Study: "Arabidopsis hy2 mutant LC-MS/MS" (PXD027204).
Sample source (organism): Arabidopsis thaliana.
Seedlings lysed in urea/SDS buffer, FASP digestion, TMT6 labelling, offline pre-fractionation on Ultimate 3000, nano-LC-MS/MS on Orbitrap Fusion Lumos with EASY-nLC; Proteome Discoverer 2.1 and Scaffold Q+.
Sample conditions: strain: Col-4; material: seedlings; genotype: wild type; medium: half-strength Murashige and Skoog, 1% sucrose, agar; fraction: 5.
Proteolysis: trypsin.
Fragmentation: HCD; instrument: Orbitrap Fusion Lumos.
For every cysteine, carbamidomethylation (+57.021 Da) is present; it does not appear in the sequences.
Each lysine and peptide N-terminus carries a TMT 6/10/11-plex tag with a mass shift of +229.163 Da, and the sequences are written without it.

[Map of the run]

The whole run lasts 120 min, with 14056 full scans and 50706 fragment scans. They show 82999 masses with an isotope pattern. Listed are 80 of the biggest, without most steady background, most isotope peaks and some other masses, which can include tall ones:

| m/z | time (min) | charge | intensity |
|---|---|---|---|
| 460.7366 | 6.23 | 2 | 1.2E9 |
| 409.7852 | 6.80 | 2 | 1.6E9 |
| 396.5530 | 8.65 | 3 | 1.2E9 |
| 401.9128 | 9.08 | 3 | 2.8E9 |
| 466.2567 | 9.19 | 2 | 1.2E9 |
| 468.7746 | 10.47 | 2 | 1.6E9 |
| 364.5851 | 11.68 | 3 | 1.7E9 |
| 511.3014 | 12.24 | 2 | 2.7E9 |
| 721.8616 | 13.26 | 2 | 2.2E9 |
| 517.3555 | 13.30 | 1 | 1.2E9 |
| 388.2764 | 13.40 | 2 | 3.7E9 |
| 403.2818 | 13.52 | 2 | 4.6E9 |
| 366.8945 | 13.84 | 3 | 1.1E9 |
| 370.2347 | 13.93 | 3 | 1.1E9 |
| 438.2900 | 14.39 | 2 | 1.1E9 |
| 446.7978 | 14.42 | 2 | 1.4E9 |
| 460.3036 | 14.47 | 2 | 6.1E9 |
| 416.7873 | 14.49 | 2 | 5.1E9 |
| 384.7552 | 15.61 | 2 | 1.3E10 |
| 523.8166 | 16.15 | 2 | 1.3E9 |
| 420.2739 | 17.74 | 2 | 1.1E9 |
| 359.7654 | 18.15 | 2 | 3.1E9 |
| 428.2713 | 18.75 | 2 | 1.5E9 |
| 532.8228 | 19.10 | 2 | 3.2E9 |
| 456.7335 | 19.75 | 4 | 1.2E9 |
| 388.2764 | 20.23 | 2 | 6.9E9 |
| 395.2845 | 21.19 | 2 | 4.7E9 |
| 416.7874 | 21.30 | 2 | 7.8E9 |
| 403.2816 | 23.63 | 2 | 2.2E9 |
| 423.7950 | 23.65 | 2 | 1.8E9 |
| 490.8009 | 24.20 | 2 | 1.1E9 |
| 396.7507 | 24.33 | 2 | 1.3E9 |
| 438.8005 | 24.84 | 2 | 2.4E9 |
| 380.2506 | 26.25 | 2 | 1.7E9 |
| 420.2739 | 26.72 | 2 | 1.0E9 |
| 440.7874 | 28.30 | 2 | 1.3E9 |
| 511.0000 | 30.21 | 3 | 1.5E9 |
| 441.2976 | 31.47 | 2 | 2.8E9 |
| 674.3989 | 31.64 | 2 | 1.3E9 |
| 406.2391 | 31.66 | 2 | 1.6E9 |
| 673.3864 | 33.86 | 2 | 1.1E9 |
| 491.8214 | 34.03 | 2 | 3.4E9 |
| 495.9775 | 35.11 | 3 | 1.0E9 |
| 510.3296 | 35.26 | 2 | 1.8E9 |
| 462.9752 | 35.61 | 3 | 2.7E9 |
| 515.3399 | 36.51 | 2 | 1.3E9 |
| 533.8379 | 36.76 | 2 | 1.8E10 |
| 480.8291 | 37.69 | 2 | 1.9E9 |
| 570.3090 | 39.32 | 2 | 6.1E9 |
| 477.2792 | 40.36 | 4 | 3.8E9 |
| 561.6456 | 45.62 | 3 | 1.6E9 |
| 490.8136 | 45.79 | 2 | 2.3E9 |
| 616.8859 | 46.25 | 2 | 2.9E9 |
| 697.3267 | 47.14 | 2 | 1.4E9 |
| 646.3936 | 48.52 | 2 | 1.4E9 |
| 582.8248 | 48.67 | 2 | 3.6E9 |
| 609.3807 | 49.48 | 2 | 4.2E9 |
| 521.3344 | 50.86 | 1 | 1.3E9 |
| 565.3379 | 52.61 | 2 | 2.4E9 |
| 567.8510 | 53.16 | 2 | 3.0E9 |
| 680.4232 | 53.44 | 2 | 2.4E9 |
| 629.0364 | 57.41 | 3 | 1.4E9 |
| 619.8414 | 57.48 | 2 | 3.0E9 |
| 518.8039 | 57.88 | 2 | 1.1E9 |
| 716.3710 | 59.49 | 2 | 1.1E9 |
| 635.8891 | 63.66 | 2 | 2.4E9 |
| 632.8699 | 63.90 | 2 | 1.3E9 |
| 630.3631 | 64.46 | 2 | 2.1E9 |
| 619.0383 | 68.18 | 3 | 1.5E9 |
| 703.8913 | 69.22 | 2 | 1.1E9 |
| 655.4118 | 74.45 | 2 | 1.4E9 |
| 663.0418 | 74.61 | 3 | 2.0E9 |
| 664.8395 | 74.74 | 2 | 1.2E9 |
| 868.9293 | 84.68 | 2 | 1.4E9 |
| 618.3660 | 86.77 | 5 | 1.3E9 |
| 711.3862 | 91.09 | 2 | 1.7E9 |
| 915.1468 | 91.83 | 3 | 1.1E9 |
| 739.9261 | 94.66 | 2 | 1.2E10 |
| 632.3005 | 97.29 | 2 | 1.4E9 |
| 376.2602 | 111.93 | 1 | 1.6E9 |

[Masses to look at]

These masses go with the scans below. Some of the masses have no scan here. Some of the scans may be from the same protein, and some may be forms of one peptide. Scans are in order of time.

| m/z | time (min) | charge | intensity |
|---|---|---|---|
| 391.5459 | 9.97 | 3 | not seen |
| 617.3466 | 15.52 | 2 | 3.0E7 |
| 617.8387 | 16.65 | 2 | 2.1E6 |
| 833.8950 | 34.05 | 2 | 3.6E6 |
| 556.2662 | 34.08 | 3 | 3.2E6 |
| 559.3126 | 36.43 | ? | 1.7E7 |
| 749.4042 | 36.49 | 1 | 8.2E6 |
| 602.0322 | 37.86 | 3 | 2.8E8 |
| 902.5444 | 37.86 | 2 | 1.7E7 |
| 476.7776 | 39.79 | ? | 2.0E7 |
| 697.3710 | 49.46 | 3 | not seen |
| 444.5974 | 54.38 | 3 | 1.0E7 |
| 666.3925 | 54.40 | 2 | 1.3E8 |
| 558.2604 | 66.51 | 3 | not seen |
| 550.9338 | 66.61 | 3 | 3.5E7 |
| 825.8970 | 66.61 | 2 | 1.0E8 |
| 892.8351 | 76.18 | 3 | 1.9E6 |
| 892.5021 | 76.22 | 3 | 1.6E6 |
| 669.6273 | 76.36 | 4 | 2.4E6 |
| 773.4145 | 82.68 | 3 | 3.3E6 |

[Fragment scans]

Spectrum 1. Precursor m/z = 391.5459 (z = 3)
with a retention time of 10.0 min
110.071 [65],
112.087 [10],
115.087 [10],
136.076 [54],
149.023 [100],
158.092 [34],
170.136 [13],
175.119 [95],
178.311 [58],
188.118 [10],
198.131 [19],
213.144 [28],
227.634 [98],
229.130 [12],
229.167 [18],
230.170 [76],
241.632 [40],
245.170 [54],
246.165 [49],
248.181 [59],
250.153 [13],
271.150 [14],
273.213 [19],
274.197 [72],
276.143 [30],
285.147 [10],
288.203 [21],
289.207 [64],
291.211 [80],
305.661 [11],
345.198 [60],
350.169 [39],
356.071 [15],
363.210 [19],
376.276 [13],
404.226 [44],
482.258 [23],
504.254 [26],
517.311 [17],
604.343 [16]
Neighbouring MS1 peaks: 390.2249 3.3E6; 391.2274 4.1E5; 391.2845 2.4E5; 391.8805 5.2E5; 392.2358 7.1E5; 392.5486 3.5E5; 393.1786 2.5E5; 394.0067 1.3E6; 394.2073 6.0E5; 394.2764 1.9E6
Plausible peptides: {"DHSSLGTAR": 0.99}
From: Maltase (AT9943_LOCUS18913, A0A7G2FDZ4)
Peaks accounted for: 175.119 (y1); 230.170 (tag ion); 110.071 (immonium H); 345.198 (b1); 404.226 (y4); 241.632 (b2 2+); 158.092 (y1-NH3); 276.143 (b3-H2O 2+); 482.258 (b2); 517.311 (y5); 604.343 (y6); 250.153 (y5-H2O 2+); 229.130 (y2-NH3); 285.147 (b3 2+); 112.087 (immonium R-NH3)

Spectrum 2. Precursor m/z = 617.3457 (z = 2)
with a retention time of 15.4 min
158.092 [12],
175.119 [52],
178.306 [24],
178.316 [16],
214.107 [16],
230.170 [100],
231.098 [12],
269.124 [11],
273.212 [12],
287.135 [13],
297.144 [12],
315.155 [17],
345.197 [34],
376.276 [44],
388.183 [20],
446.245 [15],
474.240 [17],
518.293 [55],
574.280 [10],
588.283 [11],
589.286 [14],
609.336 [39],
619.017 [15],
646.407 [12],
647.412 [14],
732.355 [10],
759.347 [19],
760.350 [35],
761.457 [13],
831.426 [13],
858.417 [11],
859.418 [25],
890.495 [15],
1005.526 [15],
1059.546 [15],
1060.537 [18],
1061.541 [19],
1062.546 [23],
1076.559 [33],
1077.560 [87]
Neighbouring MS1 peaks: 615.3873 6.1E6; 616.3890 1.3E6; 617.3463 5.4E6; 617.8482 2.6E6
Plausible peptides: {"DENGNVK": 0.99}
From: Heat shock 70 kDa protein 7, chloroplastic (HSP70-7, Q9LTX9)
Peaks accounted for: 230.170 (tag ion); 376.276 (y1); 345.197 (b1); 759.347 (b5); 474.240 (b2); 446.245 (a2); 646.407 (y4); 588.283 (b3); 858.417 (b6)

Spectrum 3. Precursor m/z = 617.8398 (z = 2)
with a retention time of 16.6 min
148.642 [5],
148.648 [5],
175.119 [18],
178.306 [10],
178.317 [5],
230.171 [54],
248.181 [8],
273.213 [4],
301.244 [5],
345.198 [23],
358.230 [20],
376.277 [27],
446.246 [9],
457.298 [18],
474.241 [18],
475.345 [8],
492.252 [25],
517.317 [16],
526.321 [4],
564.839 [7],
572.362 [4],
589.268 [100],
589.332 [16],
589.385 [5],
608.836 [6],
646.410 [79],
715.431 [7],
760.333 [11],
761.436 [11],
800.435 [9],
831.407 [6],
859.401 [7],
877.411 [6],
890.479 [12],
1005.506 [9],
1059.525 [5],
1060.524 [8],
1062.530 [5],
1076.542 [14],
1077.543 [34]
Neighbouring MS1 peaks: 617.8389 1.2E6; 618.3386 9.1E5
Compared with scan 2, the neutral mass is about 0.99 Da heavier. The peaks in common include scan 2's b1, b2, y1 and y4. Moved by the same mass: that scan's b3 to 589.268, b5 to 760.333, b6 to 859.401.
Plausible peptides: {"DEN[Deamidated]GNVK": 0.99}
From: Heat shock 70 kDa protein 7, chloroplastic (HSP70-7, Q9LTX9)
Peaks accounted for: 589.268 (b3); 646.410 (y4); 230.171 (tag ion); 376.277 (y1); 345.198 (b1); 474.241 (b2); 890.479 (y6); 761.436 (y5); 760.333 (b5); 446.246 (a2); 475.345 (y2); 859.401 (b6); 831.407 (a6); 608.836 (prec-H2O 2+); 589.385 (y3); 572.362 (y3-NH3)

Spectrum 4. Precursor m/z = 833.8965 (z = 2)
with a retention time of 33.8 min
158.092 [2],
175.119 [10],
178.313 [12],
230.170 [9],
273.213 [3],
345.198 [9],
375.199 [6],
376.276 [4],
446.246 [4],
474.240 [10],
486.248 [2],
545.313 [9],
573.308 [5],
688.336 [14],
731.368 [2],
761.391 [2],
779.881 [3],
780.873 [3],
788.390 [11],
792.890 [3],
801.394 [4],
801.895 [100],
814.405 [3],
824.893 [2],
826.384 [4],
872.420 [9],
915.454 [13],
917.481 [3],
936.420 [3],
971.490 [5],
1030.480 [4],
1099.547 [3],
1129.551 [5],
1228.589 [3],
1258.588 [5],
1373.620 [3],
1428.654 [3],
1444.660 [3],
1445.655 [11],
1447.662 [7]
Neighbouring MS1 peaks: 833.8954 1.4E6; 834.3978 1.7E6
Plausible peptides: {"DEVDTM[Oxidation]VQEAER": 0.99}
From: Heat shock 70 kDa protein 7, chloroplastic (HSP70-7, Q9LTX9)
Peaks accounted for: 801.895 (prec-CH4SO 2+); 688.336 (b4); 915.454 (y8-CH4SO); 175.119 (y1); 474.240 (b2); 872.420 (b6-CH4SO); 230.170 (tag ion); 545.313 (a3); 345.198 (b1); 375.199 (y3); 971.490 (b7-CH4SO); 1258.588 (y11-CH4SO); 573.308 (b3); 1129.551 (y10-CH4SO); 1030.480 (y9-CH4SO); 446.246 (a2); 1228.589 (b9-CH4SO); 1099.547 (b8-CH4SO); 936.420 (b6); 814.405 (y7-CH4SO); 824.893 (prec-H2O 2+); 731.368 (y6); 158.092 (y1-NH3)

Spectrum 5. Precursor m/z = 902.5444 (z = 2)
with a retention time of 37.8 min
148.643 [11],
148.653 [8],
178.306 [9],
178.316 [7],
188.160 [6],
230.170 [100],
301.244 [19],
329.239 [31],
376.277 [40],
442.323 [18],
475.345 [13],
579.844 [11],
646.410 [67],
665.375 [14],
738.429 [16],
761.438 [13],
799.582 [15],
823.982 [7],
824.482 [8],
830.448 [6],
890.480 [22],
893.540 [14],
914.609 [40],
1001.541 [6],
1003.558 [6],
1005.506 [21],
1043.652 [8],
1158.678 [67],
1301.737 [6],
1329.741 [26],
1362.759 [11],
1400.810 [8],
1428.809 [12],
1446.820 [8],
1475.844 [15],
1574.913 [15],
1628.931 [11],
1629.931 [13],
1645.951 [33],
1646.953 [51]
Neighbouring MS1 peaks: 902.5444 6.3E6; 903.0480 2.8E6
Against scan 3, the neutral mass is about 569.41 Da heavier. Shared peaks include scan 3's y1, y2, y4, y5 and y6. Moved by the same mass: that scan's b1 to 914.609 (b4 here), b2 to 1043.652 (b5 here), b3 to 1158.678 (b6 here), b5 to 1329.741 (b8 here), b6 to 1428.809 (b9 here).
Plausible peptides: {"VIKDEN[Deamidated]GNVK": 0.99}
From: Heat shock 70 kDa protein 7, chloroplastic (HSP70-7, Q9LTX9)
Peaks accounted for: 230.170 (tag ion); 646.410 (y4); 1158.678 (b6); 376.277 (y1); 914.609 (b4); 329.239 (b1); 1329.741 (b8); 890.480 (y6); 1005.506 (y7); 301.244 (a1); 442.323 (b2); 738.429 (y9 2+); 799.582 (b3); 1475.844 (y9); 665.375 (b8 2+); 893.540 (prec-H2O 2+); 475.345 (y2); 761.438 (y5); 1428.809 (b9); 1362.759 (y8); 579.844 (b6 2+); 1043.652 (b5); 1400.810 (a9)

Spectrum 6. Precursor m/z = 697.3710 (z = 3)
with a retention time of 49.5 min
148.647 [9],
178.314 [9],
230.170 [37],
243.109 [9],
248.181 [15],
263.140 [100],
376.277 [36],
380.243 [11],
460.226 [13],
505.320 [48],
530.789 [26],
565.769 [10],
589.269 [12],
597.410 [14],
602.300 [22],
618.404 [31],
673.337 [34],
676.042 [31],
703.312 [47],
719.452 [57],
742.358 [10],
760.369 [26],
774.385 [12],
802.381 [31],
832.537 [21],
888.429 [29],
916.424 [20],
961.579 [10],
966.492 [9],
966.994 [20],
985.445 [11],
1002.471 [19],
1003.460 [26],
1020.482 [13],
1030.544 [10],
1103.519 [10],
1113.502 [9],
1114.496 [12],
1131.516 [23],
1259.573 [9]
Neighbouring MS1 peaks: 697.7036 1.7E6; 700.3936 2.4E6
Plausible peptides: {"EDKNDYESFQK": 0.60, "none of these": 0.40}
From: Maltase (AT9943_LOCUS18913, A0A7G2FDZ4), if the peptide is right
Peaks accounted for: 230.170 (tag ion); 376.277 (y1); 530.789 (b5 2+); 1030.544 (y6)
Probably co-isolated: QEDASQNQEITLEK, 3+, precursor 697.70. Ions: 505.320 (y2); 602.300 (b3); 618.404 (y3); 673.337 (b4); 719.452 (y4); 760.369 (b5); 832.537 (y5); 888.429 (b6); 961.579 (y6); 1002.471 (b7); 1259.573 (b9)

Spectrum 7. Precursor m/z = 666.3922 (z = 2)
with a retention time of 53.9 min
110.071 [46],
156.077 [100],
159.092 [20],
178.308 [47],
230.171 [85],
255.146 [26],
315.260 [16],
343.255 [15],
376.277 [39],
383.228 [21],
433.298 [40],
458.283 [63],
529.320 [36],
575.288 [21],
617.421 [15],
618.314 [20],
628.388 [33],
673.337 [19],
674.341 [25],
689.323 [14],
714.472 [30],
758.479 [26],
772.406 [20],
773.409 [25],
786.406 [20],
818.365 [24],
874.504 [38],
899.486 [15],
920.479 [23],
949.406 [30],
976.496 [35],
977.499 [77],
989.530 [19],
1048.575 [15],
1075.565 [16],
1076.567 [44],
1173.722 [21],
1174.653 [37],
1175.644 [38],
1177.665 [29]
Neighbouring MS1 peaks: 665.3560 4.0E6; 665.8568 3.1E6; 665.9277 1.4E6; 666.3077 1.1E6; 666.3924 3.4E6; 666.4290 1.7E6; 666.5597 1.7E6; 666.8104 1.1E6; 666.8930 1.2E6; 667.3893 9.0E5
Plausible peptides: {"LDCPAIGK": 0.99}
From: Heat shock 70 kDa protein 7, chloroplastic (HSP70-7, Q9LTX9)
Peaks accounted for: 230.171 (tag ion); 458.283 (b2); 433.298 (y2); 376.277 (y1); 874.504 (y6); 714.472 (y5); 786.406 (b5); 618.314 (b3); 989.530 (y7); 315.260 (a1); 617.421 (y4); 343.255 (b1); 899.486 (b6)

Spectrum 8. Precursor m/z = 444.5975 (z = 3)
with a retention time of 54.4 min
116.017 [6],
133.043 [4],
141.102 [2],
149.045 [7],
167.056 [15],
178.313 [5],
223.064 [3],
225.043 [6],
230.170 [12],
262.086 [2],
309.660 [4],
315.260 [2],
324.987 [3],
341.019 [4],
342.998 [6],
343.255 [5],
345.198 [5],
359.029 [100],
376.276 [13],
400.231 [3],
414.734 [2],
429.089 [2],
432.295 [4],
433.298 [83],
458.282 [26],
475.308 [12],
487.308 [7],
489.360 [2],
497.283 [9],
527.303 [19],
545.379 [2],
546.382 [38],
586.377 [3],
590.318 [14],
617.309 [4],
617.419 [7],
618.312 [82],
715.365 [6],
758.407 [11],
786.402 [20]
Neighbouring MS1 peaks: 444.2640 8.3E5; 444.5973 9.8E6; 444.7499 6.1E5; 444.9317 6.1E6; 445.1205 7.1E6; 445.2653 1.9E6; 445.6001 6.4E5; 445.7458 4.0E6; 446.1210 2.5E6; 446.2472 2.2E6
The same neutral mass as scan 7, at another charge. The peaks in common include scan 7's b1, b2, b3, b5, y1, y2 and y4.
Plausible peptides: {"LDCPAIGK": 0.99}
From: Heat shock 70 kDa protein 7, chloroplastic (HSP70-7, Q9LTX9)
Peaks accounted for: 433.298 (y2); 618.312 (b3); 546.382 (y3); 458.282 (b2); 786.402 (b5); 590.318 (a3); 376.276 (y1); 230.170 (tag ion); 758.407 (a5); 617.419 (y4); 715.365 (b4); 343.255 (b1); 133.043 (immonium C(cam)); 315.260 (a1)

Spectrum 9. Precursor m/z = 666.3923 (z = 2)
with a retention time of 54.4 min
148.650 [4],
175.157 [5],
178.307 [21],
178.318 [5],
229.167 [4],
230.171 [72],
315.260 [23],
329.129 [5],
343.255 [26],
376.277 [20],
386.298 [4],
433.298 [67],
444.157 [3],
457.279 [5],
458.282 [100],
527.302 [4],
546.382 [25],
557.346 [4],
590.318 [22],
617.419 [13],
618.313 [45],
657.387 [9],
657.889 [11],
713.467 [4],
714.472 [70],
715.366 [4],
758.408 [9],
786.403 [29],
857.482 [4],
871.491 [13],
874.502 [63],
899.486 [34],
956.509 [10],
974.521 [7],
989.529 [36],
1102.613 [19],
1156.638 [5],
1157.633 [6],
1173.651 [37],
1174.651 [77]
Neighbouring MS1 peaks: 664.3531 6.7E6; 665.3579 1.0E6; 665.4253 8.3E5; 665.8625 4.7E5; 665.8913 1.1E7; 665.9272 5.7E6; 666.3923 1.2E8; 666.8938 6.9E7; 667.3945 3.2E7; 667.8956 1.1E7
Same precursor as scan 7. Recurring here: that scan's b5, b6, y1, y2, y4, y5, y6 and y7.
Plausible peptides: {"LDCPAIGK": 0.99}
From: Heat shock 70 kDa protein 7, chloroplastic (HSP70-7, Q9LTX9)
Peaks accounted for: 458.282 (b2); 230.171 (tag ion); 714.472 (y5); 433.298 (y2); 874.502 (y6); 618.313 (b3); 989.529 (y7); 899.486 (b6); 786.403 (b5); 343.255 (b1); 546.382 (y3); 315.260 (a1); 590.318 (a3); 376.277 (y1); 617.419 (y4); 871.491 (a6); 657.889 (prec-H2O 2+ iso1); 956.509 (b7); 758.408 (a5); 657.387 (prec-H2O 2+); 329.129 (int CPA); 715.366 (b4); 857.482 (y6-NH3); 444.157 (int DCPA)

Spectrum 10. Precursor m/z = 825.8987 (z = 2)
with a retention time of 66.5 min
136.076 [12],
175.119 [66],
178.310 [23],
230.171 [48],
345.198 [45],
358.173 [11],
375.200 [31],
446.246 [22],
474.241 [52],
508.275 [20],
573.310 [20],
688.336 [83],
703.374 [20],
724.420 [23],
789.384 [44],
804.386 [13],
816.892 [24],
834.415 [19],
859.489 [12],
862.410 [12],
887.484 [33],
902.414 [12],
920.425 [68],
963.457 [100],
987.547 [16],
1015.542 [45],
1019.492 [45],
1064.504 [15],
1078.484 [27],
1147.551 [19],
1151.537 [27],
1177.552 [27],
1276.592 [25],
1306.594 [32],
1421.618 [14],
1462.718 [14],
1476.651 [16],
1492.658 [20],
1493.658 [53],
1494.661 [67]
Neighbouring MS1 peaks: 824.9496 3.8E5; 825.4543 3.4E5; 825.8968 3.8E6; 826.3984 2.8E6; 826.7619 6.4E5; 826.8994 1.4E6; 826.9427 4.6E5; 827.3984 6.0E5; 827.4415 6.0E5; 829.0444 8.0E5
Against scan 4, the neutral mass is about 16.00 Da lighter. Shared peaks include that scan's b1, b2, b3, b4, y1 and y3. Moved by the same mass: scan 4's b6 to 920.425.
Plausible peptides: {"DEVDTMVQEAER": 0.99}
From: Heat shock 70 kDa protein 7, chloroplastic (HSP70-7, Q9LTX9)
Peaks accounted for: 963.457 (y8); 688.336 (b4); 920.425 (b6); 175.119 (y1); 474.241 (b2); 230.171 (tag ion); 1019.492 (b7); 345.198 (b1); 789.384 (b5); 1306.594 (y11); 375.200 (y3); 1177.552 (y10); 1078.484 (y9); 1276.592 (b9); 816.892 (prec-H2O 2+); 446.246 (a2); 573.310 (b3); 1147.551 (b8); 862.410 (y7); 902.414 (b6-H2O); 358.173 (y3-NH3)

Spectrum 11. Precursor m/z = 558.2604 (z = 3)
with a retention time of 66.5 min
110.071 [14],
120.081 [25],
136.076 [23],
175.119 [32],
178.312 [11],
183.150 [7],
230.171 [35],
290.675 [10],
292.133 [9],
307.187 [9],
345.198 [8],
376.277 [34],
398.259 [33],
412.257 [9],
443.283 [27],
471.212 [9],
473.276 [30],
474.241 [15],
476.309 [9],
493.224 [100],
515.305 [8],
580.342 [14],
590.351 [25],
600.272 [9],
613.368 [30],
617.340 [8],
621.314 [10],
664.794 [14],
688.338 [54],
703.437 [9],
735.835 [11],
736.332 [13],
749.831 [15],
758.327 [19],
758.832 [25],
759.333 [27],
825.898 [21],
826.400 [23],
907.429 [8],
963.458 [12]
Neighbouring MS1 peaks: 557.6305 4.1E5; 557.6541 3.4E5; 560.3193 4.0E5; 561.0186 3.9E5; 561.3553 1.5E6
Plausible peptides: none found

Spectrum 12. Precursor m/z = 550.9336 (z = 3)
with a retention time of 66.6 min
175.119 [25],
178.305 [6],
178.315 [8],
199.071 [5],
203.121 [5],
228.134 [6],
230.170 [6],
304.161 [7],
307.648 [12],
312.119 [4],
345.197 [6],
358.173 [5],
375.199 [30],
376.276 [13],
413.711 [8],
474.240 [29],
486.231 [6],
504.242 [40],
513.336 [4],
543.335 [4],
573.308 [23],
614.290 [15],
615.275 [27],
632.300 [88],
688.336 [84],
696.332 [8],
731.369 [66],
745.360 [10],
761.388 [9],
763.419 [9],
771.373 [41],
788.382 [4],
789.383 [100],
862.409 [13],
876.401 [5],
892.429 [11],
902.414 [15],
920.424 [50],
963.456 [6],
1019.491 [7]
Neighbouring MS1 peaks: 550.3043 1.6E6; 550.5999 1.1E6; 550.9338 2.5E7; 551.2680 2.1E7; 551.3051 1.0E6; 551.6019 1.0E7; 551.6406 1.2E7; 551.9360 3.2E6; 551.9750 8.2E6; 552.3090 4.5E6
The same neutral mass as scan 10, in a different charge state and at about the same time. Recurring here: that scan's b4, b5, b6, b7, y1, y3, y7 and y8.
Plausible peptides: {"DEVDTMVQEAER": 0.99}
From: Heat shock 70 kDa protein 7, chloroplastic (HSP70-7, Q9LTX9)
Peaks accounted for: 789.383 (b5); 632.300 (y5); 688.336 (b4); 731.369 (y6); 920.424 (b6); 771.373 (b5-H2O); 504.242 (y4); 375.199 (y3); 474.240 (b2); 615.275 (y5-NH3); 175.119 (y1); 573.308 (b3); 902.414 (b6-H2O); 614.290 (y5-H2O); 862.409 (y7); 307.648 (y5-H2O 2+); 892.429 (a6); 761.388 (a5); 1019.491 (b7); 304.161 (y2); 228.134 (int VQ); 486.231 (y4-H2O); 230.170 (tag ion); 345.197 (b1); 963.456 (y8); 358.173 (y3-NH3)

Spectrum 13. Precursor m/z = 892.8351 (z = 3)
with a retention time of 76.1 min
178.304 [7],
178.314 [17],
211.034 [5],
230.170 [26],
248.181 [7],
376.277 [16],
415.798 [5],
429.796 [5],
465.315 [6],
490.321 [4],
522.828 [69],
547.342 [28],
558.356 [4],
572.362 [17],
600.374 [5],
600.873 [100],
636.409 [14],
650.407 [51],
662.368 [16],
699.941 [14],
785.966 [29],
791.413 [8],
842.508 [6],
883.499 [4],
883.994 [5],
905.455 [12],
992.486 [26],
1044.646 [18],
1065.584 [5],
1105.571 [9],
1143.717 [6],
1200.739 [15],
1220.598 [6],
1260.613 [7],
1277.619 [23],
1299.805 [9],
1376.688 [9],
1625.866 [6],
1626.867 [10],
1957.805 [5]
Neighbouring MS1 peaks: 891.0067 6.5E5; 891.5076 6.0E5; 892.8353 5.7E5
Plausible peptides: {"KASLADVGVVGDLSNEDGNK with an M+1 precursor": 0.99}
From: Maltase (AT9943_LOCUS18913, A0A7G2FDZ4)
Peaks accounted for: 600.873 (b8 2+); 522.828 (b6 2+); 650.407 (b9 2+); 785.966 (b12 2+); 547.342 (y3); 230.170 (tag ion); 992.486 (y7); 1277.619 (y10); 1044.646 (b6); 572.362 (b7 2+); 376.277 (y1); 662.368 (y4); 1200.739 (b8); 699.941 (b10 2+); 905.455 (y6); 1105.571 (y8); 1299.805 (b9); 1376.688 (y11); 791.413 (y5); 1143.717 (b7); 1220.598 (y9); 842.508 (b13 2+); 465.315 (b5 2+); 429.796 (b4 2+); 490.321 (y2)

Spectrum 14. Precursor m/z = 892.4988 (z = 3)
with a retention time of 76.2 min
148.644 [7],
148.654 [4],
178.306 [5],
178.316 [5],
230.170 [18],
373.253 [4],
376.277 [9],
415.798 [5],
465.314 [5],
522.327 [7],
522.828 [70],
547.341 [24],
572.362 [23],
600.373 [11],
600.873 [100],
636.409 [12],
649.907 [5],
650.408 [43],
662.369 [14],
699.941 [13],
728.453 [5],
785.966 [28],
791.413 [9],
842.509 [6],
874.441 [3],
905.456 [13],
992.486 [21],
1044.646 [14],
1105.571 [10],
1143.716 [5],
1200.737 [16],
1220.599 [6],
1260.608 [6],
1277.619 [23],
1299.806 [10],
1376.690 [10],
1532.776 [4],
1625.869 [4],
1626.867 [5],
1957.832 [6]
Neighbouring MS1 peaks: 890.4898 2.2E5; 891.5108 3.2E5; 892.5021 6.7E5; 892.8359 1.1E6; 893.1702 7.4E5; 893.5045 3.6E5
Plausible peptides: {"KASLADVGVVGDLSNEDGNK": 0.99}
From: Maltase (AT9943_LOCUS18913, A0A7G2FDZ4)
Peaks accounted for: 600.873 (b8 2+); 522.828 (b6 2+); 650.408 (b9 2+); 785.966 (b12 2+); 547.341 (y3); 572.362 (b7 2+); 1277.619 (y10); 992.486 (y7); 230.170 (tag ion); 1200.737 (b8); 662.369 (y4); 1044.646 (b6); 905.456 (y6); 699.941 (b10 2+); 1299.806 (b9); 1105.571 (y8); 1376.690 (y11); 791.413 (y5); 376.277 (y1); 1220.599 (y9); 842.509 (b13 2+); 1143.716 (b7); 728.453 (b11 2+); 465.314 (b5 2+); 373.253 (b3 2+); 1532.776 (y13)

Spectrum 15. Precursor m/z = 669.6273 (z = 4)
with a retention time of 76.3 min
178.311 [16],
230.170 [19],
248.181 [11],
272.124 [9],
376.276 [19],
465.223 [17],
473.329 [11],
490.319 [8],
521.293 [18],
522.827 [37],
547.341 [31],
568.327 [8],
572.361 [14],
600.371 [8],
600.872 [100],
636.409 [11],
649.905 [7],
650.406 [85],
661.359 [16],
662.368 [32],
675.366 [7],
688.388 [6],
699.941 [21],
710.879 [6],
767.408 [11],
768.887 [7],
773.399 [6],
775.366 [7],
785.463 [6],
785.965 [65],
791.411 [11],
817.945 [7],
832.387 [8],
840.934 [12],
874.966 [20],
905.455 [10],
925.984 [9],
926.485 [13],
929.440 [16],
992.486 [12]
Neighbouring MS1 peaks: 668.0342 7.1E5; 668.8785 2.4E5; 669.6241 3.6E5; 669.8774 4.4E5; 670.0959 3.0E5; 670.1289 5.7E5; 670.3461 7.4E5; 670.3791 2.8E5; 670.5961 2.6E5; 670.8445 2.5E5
Same neutral mass as scan 14, at another charge and at about the same time. Recurring here: scan 14's b10 2+, b12 2+, y1, y3, y4, y5, y6 and y7.
Plausible peptides: {"KASLADVGVVGDLSNEDGNK": 0.99}
From: Maltase (AT9943_LOCUS18913, A0A7G2FDZ4)
Peaks accounted for: 600.872 (b8 2+); 650.406 (b9 2+); 785.965 (b12 2+); 522.827 (b6 2+); 662.368 (y4); 547.341 (y3); 699.941 (b10 2+); 230.170 (tag ion); 376.276 (y1); 572.361 (b7 2+); 992.486 (y7); 791.411 (y5); 905.455 (y6); 272.124 (int DVG); 490.319 (y2); 773.399 (y5-H2O)

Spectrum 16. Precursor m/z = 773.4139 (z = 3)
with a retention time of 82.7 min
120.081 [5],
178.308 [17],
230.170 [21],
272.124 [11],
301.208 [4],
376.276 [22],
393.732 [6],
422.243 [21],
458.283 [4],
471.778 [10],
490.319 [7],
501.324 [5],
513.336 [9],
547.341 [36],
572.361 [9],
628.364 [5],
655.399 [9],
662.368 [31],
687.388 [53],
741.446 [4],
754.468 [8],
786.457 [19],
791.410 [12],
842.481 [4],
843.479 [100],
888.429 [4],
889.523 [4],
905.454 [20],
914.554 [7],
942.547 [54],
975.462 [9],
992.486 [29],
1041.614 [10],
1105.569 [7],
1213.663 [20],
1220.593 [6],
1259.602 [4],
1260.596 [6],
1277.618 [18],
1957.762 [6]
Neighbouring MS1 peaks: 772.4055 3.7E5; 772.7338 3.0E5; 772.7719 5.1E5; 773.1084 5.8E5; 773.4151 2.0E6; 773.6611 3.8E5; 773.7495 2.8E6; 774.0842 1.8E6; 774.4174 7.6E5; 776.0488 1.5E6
Against scan 14, this peptide measures about 357.25 Da lighter. Shared peaks include scan 14's y3, y4, y5, y6, y7, y8, y9 and y10. Shifted by that mass: scan 14's b6 to 687.388 (b5 here), b7 to 786.457 (b6 here), b8 to 843.479 (b7 here), b9 to 942.547 (b8 here).
Plausible peptides: {"ASLADVGVVGDLSNEDGNK": 0.99}
From: Maltase (AT9943_LOCUS18913, A0A7G2FDZ4)
Peaks accounted for: 843.479 (b7); 942.547 (b8); 687.388 (b5); 547.341 (y3); 662.368 (y4); 992.486 (y7); 376.276 (y1); 230.170 (tag ion); 1213.663 (b11); 905.454 (y6); 786.457 (b6); 1277.618 (y10); 791.410 (y5); 272.124 (int DVG); 1041.614 (b9); 572.361 (b4); 975.462 (y7-NH3); 490.319 (y2); 914.554 (a8); 1105.569 (y8); 1260.596 (y10-NH3); 1220.593 (y9); 501.324 (b3); 888.429 (y6-NH3); 301.208 (b1); 1259.602 (y10-H2O)
Probably co-isolated: AVSPAVTSATNSLFLDHK, 3+, precursor 772.77. Ions: 513.336 (y2); 628.364 (y3); 655.399 (b5); 741.446 (y4); 754.468 (b6)

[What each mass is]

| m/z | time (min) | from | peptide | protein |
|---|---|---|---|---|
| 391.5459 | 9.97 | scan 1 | DHSSLGTAR | Maltase (A0A7G2FDZ4) |
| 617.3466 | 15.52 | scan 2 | DENGNVK | HSP70-7 |
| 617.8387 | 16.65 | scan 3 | DEN[Deamidated]GNVK | HSP70-7 |
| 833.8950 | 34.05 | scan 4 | DEVDTM[Oxidation]VQEAER | HSP70-7 |
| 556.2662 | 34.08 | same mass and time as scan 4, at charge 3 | DEVDTM[Oxidation]VQEAER | HSP70-7 |
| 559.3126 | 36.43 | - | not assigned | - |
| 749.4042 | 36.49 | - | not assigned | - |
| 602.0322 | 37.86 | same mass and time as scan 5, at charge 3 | VIKDEN[Deamidated]GNVK | HSP70-7 |
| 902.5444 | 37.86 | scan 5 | VIKDEN[Deamidated]GNVK | HSP70-7 |
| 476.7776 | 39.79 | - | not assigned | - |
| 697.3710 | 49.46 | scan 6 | EDKNDYESFQK (uncertain) | Maltase (A0A7G2FDZ4), if the peptide is right |
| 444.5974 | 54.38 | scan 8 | LDCPAIGK | HSP70-7 |
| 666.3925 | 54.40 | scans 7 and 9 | LDCPAIGK | HSP70-7 |
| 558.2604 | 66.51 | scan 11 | not assigned | - |
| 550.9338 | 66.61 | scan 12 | DEVDTMVQEAER | HSP70-7 |
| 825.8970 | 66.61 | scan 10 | DEVDTMVQEAER | HSP70-7 |
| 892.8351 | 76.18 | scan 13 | KASLADVGVVGDLSNEDGNK with an M+1 precursor | Maltase (A0A7G2FDZ4) |
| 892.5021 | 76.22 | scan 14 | KASLADVGVVGDLSNEDGNK | Maltase (A0A7G2FDZ4) |
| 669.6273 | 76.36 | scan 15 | KASLADVGVVGDLSNEDGNK | Maltase (A0A7G2FDZ4) |
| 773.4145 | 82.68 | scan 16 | ASLADVGVVGDLSNEDGNK | Maltase (A0A7G2FDZ4) |

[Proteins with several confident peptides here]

- Scans 1, 13, 14, 15 and 16: 3 peptides of Maltase (AT9943_LOCUS18913, A0A7G2FDZ4). These scans cover residues 418-437 and 1037-1045 of its 1324 residues. Scan 6 may belong here too.
- Scans 2, 3, 4, 5, 7, 8, 9, 10 and 12: 4 peptides of Heat shock 70 kDa protein 7, chloroplastic (HSP70-7, Q9LTX9). These scans cover residues 167-184 and 581-592 of its 718 residues.